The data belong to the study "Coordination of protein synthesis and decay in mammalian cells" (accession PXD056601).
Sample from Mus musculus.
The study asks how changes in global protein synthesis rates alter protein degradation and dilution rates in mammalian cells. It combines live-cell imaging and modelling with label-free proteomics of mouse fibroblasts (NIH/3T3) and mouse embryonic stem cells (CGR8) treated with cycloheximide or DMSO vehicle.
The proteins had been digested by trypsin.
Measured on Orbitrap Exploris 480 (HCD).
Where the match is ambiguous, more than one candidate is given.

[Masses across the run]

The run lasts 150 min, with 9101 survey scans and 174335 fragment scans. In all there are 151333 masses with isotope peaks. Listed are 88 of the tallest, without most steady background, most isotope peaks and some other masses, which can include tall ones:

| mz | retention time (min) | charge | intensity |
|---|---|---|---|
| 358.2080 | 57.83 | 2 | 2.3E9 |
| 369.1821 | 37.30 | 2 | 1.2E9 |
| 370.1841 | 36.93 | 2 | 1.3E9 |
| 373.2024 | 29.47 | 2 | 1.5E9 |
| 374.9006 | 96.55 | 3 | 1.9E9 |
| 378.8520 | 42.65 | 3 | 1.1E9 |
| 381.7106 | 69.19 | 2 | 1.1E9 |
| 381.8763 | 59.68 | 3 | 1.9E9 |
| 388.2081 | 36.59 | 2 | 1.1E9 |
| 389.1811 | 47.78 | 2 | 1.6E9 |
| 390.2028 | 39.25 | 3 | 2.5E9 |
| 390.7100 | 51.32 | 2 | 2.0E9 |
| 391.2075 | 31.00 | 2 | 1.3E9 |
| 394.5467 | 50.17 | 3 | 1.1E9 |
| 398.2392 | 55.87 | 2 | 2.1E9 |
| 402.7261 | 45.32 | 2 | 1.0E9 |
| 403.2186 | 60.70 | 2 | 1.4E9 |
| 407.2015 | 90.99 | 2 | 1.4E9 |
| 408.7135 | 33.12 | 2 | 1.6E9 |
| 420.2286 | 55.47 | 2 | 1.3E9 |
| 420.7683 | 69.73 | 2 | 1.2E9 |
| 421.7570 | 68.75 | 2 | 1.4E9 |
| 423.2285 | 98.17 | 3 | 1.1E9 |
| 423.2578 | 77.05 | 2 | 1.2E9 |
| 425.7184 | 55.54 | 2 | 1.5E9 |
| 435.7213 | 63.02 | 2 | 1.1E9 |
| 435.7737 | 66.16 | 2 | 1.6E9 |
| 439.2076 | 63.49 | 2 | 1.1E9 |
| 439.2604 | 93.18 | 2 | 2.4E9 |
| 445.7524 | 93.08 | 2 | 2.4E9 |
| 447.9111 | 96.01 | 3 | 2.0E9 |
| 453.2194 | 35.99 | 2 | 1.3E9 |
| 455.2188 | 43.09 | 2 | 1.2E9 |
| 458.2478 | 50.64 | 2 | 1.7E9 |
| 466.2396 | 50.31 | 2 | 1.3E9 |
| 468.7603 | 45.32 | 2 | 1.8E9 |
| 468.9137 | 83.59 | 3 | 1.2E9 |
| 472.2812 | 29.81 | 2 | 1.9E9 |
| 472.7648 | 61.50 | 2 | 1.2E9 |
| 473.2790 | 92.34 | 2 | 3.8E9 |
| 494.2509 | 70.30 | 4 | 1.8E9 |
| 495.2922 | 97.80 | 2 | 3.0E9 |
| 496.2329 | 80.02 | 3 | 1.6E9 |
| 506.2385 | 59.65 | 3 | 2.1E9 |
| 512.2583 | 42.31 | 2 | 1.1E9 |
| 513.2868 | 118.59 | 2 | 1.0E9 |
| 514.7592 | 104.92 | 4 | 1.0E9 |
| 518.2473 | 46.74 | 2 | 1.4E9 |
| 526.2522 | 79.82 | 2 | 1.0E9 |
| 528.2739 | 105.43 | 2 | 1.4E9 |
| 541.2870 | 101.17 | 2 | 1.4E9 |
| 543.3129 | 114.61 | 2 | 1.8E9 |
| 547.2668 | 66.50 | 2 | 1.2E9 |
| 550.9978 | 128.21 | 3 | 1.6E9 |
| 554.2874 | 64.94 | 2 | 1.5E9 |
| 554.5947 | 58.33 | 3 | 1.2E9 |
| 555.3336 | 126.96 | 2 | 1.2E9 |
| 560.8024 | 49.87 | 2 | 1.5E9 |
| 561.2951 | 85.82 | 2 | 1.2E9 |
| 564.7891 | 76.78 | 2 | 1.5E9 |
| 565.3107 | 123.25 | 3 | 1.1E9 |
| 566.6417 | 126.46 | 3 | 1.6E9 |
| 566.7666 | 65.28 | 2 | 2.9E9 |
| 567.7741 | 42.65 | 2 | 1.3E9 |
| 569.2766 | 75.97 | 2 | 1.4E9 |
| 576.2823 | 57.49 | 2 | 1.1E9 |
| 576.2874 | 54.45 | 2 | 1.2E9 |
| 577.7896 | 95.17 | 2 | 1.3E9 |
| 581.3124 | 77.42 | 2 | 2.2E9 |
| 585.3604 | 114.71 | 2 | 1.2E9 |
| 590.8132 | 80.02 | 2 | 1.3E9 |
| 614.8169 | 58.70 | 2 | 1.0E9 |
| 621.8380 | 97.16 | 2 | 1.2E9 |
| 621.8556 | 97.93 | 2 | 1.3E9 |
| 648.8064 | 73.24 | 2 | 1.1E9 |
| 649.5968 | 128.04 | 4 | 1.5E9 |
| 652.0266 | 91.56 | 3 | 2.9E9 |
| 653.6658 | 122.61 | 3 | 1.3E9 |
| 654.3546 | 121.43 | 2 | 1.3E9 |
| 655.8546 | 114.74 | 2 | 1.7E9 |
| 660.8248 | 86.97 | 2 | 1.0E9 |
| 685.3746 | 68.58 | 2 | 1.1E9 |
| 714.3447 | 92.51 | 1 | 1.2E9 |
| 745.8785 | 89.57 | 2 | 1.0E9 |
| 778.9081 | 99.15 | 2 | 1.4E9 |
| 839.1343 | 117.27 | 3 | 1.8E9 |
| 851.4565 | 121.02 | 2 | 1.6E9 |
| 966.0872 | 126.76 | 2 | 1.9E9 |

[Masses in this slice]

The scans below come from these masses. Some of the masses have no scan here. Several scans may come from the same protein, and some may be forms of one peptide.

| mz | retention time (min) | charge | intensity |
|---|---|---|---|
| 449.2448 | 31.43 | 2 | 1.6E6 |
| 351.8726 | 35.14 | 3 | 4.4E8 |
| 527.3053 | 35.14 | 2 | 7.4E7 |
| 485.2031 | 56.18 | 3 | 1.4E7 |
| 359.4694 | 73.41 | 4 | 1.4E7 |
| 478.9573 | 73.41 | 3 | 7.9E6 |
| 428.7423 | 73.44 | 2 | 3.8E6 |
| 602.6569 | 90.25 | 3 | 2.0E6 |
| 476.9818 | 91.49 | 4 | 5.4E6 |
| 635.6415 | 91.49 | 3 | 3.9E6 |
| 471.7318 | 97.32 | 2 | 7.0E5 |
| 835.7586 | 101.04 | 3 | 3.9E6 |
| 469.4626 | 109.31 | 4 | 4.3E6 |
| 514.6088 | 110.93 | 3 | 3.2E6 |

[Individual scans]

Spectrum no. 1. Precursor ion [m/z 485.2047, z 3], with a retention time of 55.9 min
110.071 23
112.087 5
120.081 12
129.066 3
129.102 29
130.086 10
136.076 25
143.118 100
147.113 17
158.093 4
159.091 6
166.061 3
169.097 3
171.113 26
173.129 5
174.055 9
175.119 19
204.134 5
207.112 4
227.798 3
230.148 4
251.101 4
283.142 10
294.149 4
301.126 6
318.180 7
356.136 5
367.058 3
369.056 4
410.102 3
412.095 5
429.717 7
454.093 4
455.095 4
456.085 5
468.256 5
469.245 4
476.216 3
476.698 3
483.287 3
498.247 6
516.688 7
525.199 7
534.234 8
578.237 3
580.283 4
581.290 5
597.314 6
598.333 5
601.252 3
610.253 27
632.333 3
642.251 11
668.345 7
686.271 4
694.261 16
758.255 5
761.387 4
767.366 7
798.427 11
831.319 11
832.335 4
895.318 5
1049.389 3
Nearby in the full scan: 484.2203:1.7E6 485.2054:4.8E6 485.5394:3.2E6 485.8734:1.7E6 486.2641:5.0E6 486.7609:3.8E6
Explained peaks: 147.113 = y1 | 294.149 = y2 | 758.255 = y6 | 895.318 = y7 | 642.251 = y10^2+ | 171.113 = b2 | 129.102 = y1-18 | 130.086 = y1-17 | 230.148 = y2-64 | 534.234 = y5-64 | 694.261 = y6-64 | 831.319 = y7-64 | 1049.389 = y8-64 | 610.253 = y10-64^2+ | 143.118 = a2 | 110.071 = imm H | 159.091 = imm W
Rank 1: AVGIW(+31.99)HC(+57.02)GSC(+57.02)M(+15.99)K 0.40
Source protein: Large ribosomal subunit protein eL43 (Rpl37a, P61514), if the peptide is right

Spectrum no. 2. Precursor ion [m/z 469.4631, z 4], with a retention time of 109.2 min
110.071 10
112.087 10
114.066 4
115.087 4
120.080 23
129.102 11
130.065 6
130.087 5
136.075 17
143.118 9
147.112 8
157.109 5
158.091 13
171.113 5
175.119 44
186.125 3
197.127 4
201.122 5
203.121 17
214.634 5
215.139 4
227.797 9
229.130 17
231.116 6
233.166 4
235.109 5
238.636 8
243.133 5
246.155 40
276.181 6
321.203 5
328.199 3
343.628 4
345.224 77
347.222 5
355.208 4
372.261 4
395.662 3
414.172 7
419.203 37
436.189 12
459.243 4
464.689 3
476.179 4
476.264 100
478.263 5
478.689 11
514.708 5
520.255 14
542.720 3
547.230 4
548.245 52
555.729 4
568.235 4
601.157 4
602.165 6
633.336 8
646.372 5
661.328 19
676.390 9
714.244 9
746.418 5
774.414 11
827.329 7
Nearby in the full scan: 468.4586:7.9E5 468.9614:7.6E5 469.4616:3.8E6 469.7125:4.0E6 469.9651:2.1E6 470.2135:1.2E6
Explained peaks: nothing assigned
Rank 1: no peptide assigned

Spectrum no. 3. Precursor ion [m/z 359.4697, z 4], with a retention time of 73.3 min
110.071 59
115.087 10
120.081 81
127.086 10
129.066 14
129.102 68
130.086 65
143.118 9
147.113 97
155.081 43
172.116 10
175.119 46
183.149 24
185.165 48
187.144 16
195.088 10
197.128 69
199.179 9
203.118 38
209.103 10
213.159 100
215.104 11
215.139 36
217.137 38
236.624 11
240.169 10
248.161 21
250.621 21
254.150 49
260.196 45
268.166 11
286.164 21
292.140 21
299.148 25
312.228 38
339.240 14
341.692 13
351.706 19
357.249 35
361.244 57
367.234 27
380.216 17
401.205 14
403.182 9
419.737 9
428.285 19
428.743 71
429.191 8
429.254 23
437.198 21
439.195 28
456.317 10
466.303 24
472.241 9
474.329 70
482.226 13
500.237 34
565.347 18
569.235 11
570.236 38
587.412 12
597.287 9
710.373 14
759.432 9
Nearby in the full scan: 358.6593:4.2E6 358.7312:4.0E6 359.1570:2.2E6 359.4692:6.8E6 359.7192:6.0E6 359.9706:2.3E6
Explained peaks: 147.113 = y1 | 260.196 = y2 | 357.249 = y3 | 428.285 = y4 | 565.347 = y5 | 351.706 = y6^2+ | 759.432 = y7 | 380.216 = y7^2+ | 428.743 = y8^2+ | 286.164 = y8^3+ | 213.159 = b2 | 312.228 = b3 | 466.303 = b5 | 129.102 = y1-18 | 130.086 = y1-17 | 339.240 = y3-18 | 185.165 = a2 | 254.150 = VPG internal | 268.166 = PGI internal | 292.140 = PGH internal | 367.234 = LVPG internal | 403.182 = GHHA internal | 500.237 = PGHHA internal | 597.287 = PGHHAP internal | 110.071 = imm H
Rank 1: VLVPGIPGHHAPIK 0.99
Source protein: WD repeat-containing protein 43 (Wdr43, Q6ZQL4)

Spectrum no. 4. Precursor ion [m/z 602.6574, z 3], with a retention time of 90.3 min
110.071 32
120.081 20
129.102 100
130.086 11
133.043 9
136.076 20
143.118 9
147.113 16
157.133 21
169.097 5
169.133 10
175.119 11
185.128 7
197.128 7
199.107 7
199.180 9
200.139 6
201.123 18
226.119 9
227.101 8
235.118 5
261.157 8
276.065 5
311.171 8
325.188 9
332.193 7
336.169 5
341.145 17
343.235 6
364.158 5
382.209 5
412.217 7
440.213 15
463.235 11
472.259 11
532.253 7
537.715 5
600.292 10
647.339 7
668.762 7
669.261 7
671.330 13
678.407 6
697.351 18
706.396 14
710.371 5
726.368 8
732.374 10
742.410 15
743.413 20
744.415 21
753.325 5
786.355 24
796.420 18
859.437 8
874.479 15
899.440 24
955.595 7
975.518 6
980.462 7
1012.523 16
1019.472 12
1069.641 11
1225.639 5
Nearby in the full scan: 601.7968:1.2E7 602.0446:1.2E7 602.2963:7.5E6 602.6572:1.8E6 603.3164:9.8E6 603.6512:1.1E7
Explained peaks: 147.113 = y1 | 343.235 = y3 | 706.396 = y6 | 874.479 = y8 | 975.518 = y9 | 197.128 = b2 | 325.188 = b3 | 472.259 = b4 | 732.374 = b6 | 129.102 = y1-18 | 130.086 = y1-17 | 796.420 = y14-18^2+ | 1012.523 = b9-17 | 169.133 = a2 | 532.253 = PAPHE internal | 110.071 = imm H | 120.081 = imm F | 136.076 = imm Y
Rank 1: PVQFPYVTPAPHEPVK 0.99
Source protein: Isoform 4 of E3 ubiquitin-protein ligase MGRN1 (Mgrn1, Q9D074-4) (or a close relative)

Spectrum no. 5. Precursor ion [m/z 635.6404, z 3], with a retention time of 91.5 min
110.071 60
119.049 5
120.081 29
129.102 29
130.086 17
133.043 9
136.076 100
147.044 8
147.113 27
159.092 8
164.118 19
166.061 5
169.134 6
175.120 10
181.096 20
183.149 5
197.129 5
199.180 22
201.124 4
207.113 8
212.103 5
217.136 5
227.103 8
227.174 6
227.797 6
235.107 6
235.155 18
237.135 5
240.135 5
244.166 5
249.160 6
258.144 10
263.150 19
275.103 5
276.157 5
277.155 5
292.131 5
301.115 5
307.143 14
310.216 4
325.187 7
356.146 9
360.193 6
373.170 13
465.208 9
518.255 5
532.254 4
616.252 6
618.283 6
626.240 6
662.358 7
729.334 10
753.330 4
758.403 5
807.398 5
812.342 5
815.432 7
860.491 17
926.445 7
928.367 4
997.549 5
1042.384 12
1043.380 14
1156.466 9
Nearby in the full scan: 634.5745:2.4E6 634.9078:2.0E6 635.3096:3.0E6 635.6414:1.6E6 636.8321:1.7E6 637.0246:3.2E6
Explained peaks: 147.113 = y1 | 307.143 = y2 | 616.252 = y5 | 729.334 = y6 | 301.115 = b3 | 926.445 = b8 | 532.254 = b9^2+ | 129.102 = y1-18 | 130.086 = y1-17 | 110.071 = imm H | 120.081 = imm F | 133.043 = imm C(cam)
Rank 1: DGQVHLFEHILN(+0.98)GHC(+57.02)K 0.85
Source protein: WD repeat-containing protein 43 (Wdr43, Q6ZQL4)

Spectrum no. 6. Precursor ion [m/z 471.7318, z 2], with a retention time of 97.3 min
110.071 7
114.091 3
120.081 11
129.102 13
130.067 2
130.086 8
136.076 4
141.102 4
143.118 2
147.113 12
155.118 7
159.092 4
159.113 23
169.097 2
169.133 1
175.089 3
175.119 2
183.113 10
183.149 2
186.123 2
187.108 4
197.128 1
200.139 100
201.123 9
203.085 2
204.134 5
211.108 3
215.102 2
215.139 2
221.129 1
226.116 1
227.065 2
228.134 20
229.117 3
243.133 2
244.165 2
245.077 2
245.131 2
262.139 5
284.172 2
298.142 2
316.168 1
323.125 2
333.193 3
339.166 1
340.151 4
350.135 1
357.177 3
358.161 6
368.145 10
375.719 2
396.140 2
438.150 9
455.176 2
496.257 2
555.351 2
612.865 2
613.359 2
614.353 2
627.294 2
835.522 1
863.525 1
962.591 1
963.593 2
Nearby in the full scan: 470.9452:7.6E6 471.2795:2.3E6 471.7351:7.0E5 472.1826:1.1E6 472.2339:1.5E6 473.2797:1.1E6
Explained peaks: 147.113 = y1 | 333.193 = y2 | 496.257 = y3 | 627.294 = y4 | 203.085 = b2 | 316.168 = b3 | 129.102 = y1-18 | 130.086 = y1-17 | 175.089 = a2 | 136.076 = imm Y | 159.092 = imm W
Rank 1: MAIMYWK 0.90
Source protein: Mediator of RNA polymerase II transcription subunit 1 (Med1, Q925J9)

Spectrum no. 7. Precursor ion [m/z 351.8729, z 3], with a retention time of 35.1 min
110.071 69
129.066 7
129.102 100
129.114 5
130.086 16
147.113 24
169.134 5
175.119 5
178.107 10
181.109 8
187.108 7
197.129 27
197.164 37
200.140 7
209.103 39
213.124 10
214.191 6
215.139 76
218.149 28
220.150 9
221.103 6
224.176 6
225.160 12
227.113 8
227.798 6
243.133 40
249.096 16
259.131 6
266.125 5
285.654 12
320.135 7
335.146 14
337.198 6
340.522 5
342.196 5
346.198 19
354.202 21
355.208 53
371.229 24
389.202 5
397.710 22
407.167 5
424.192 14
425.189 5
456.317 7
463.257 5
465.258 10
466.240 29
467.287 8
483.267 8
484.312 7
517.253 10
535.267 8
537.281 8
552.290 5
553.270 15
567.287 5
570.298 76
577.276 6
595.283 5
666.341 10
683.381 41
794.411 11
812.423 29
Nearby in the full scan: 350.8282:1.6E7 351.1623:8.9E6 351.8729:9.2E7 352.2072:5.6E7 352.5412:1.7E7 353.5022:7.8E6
Explained peaks: 147.113 = y1 | 218.149 = y2 | 355.208 = y3 | 178.107 = y3^2+ | 483.267 = y4 | 570.298 = y5 | 285.654 = y5^2+ | 683.381 = y6 | 342.196 = y6^2+ | 812.423 = y7 | 463.257 = y8^2+ | 371.229 = b3 | 484.312 = b4 | 129.102 = y1-18 | 130.086 = y1-17 | 200.140 = y2-18 | 337.198 = y3-18 | 465.258 = y4-18 | 466.240 = y4-17 | 552.290 = y5-18 | 553.270 = y5-17 | 794.411 = y7-18 | 397.710 = y7-18^2+ | 224.176 = b2-18 | 225.160 = b2-17 | 354.202 = b3-17 | 467.287 = b4-17 | 214.191 = a2 | 456.317 = a4 | 346.198 = p-17^3+ | 181.109 = HA-28 internal | 209.103 = HA internal | 215.139 = IE-28 internal | 243.133 = IE internal | 266.125 = QH internal | 424.192 = SQHA internal | 110.071 = imm H
Rank 1: KIEISQHAK 0.99
Source protein: Large ribosomal subunit protein eL43 (Rpl37a, P61514)

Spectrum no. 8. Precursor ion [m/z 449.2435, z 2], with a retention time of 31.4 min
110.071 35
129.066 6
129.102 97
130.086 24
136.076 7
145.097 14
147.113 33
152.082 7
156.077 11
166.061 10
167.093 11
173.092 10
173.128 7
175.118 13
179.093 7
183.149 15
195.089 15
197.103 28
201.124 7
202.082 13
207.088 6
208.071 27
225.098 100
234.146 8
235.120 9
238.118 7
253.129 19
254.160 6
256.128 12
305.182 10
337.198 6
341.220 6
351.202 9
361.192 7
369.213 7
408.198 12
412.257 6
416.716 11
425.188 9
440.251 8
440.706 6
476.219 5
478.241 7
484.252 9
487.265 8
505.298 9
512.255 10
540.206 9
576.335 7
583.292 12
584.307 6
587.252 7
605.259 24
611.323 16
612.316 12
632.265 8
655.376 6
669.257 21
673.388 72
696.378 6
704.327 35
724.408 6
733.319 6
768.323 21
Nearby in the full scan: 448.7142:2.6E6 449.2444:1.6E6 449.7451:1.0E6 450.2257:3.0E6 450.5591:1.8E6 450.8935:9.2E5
Explained peaks: 147.113 = y1 | 234.146 = y2 | 305.182 = y3 | 505.298 = y5 | 576.335 = y6 | 673.388 = y7 | 337.198 = y7^2+ | 225.098 = b2 | 129.102 = y1-18 | 130.086 = y1-17 | 201.124 = y4-17^2+ | 655.376 = y7-18 | 207.088 = b2-18 | 197.103 = a2 | 238.118 = PAS-18 internal | 256.128 = PAS internal | 369.213 = PASL internal | 440.251 = PASLA internal | 110.071 = imm H
Rank 1: SHPASLASK 0.99
Source protein: Isoform 4 of E3 ubiquitin-protein ligase MGRN1 (Mgrn1, Q9D074-4)

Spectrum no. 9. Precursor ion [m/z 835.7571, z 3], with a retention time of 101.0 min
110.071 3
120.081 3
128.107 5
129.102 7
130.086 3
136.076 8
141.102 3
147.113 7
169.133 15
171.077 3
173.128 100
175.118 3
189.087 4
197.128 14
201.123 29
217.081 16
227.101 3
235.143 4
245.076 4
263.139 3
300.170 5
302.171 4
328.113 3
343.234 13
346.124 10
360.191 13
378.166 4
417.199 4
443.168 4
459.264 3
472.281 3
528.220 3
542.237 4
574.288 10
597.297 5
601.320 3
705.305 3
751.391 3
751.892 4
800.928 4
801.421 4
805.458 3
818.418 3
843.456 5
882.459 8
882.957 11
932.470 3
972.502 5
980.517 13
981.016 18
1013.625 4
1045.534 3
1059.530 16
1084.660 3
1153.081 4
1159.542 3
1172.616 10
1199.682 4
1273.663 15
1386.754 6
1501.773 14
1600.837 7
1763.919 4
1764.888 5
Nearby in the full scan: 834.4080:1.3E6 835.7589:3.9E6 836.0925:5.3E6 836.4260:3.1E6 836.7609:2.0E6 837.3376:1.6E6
Explained peaks: 147.113 = y1 | 343.234 = y3 | 472.281 = y4 | 601.320 = y5 | 843.456 = y7 | 972.502 = y8 | 1059.530 = y9 | 1172.616 = y10 | 1273.663 = y11 | 1386.754 = y12 | 1501.773 = y13 | 751.391 = y13^2+ | 1600.837 = y14 | 800.928 = y14^2+ | 1763.919 = y15 | 882.459 = y15^2+ | 980.517 = y17^2+ | 1153.081 = y20^2+ | 201.123 = b2 | 302.171 = b3 | 417.199 = b4 | 129.102 = y1-18 | 130.086 = y1-17 | 173.128 = a2 | 169.133 = PV-28 internal | 189.087 = TD-28 internal | 197.128 = PV internal | 217.081 = TD internal | 227.101 = EP internal | 235.143 = VY-28 internal | 245.076 = DE internal | 263.139 = VY internal | 328.113 = TDE-18 internal | 346.124 = TDE internal | 360.191 = PVY internal | 378.166 = YVD internal | 574.288 = PVYVD internal | 136.076 = imm Y | 751.892 = y13^2+ M+1 | 882.957 = y15^2+ M+1 | 981.016 = y17^2+ M+1
Rank 1: TVTDEPVYVDLTLSENKEEPVK 0.99
Source protein: WD repeat-containing protein 43 (Wdr43, Q6ZQL4)

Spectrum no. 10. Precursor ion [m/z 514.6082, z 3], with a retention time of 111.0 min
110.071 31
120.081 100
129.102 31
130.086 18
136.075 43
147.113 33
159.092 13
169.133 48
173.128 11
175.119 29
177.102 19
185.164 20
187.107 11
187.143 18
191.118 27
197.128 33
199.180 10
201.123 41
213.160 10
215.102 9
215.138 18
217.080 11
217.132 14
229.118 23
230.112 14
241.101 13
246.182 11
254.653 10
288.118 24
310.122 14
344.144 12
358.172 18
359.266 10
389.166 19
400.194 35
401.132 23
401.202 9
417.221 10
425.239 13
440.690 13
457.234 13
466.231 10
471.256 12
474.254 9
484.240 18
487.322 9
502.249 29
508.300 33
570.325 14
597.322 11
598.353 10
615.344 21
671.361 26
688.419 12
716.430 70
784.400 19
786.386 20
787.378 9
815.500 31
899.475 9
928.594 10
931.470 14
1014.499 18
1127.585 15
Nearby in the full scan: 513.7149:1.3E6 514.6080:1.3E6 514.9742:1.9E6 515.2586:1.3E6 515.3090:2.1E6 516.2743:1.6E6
Explained peaks: 175.119 = y1 | 508.300 = y4 | 254.653 = y4^2+ | 671.361 = y5 | 786.386 = y6 | 899.475 = y7 | 1014.499 = y8 | 1127.585 = y9 | 191.118 = a2 | 344.144 = DID internal | 425.239 = PVLD internal | 110.071 = imm H | 120.081 = imm F | 136.075 = imm Y
Rank 1: AFPVLDIDYPHVR 0.99
Source protein: Sodium/hydrogen exchanger 1 (Slc9a1, Q61165)
Looks chimeric with: ITSEALLVTQQLVK (3+), giving 147.113 = y1 | 215.138 = b2 | 246.182 = y2 | 359.266 = y3 | 487.322 = y4 | 502.249 = b5 | 716.430 = y6 | 815.500 = y7

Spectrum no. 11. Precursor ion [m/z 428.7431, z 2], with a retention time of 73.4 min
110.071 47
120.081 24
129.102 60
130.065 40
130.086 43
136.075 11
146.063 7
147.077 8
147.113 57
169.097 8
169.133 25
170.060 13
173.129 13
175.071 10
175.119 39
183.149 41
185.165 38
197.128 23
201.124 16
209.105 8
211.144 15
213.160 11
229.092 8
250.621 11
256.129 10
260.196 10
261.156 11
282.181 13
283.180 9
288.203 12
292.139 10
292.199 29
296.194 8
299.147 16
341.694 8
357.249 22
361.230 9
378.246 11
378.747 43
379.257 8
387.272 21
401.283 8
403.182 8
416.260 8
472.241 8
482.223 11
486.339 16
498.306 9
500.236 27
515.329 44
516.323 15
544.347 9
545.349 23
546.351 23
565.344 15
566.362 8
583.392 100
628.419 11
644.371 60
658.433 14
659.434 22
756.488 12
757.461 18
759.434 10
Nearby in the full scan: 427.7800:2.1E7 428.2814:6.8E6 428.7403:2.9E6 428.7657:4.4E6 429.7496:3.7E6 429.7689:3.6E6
Compared with scan 3, this peptide measures about 578.38 Da lighter. Recurring here: scan 3's y1, y2, y3 and y5.
Explained peaks: 147.113 = y1 | 260.196 = y2 | 357.249 = y3 | 565.344 = y5 | 292.139 = b3 | 500.236 = b5 | 250.621 = b5^2+ | 299.147 = b6^2+ | 129.102 = y1-18 | 130.086 = y1-17 | 482.223 = b5-18 | 472.241 = a5 | 282.181 = API internal | 403.182 = GHHA internal | 110.071 = imm H
Rank 1: PGHHAPIK 0.98
Source protein: WD repeat-containing protein 43 (Wdr43, Q6ZQL4)

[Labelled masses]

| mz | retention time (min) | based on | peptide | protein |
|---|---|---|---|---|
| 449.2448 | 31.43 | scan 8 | SHPASLASK | Mgrn1 |
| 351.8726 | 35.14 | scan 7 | KIEISQHAK | Rpl37a |
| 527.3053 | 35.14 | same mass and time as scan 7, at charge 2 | KIEISQHAK | Rpl37a |
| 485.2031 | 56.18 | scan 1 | AVGIW(+31.99)HC(+57.02)GSC(+57.02)M(+15.99)K (only a guess) | Rpl37a, if the peptide is right |
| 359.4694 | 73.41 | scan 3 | VLVPGIPGHHAPIK | Wdr43 |
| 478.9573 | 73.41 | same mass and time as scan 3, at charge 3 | VLVPGIPGHHAPIK | Wdr43 |
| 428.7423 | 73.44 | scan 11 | PGHHAPIK | Wdr43 |
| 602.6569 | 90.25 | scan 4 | PVQFPYVTPAPHEPVK | Mgrn1 (or a close relative) |
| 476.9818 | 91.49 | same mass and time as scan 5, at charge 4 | DGQVHLFEHILN(+0.98)GHC(+57.02)K | Wdr43 |
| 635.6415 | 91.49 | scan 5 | DGQVHLFEHILN(+0.98)GHC(+57.02)K | Wdr43 |
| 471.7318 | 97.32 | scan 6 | MAIMYWK | Med1 |
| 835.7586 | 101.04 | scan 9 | TVTDEPVYVDLTLSENKEEPVK | Wdr43 |
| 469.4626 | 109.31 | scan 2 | no label | - |
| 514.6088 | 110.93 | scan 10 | AFPVLDIDYPHVR | Slc9a1 |

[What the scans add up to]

- Scans 3, 5, 9 and 11: 4 peptides of WD repeat-containing protein 43 (Wdr43, Q6ZQL4). These scans cover residues 264-285, 292-307 and 402-415 of its 677 residues.
- Scans 4 and 8: 2 peptides of Isoform 4 of E3 ubiquitin-protein ligase MGRN1 (Mgrn1, Q9D074-4). These scans cover residues 67-82 and 363-371 of its 554 residues. 1 of the peptides could also come from a close relative.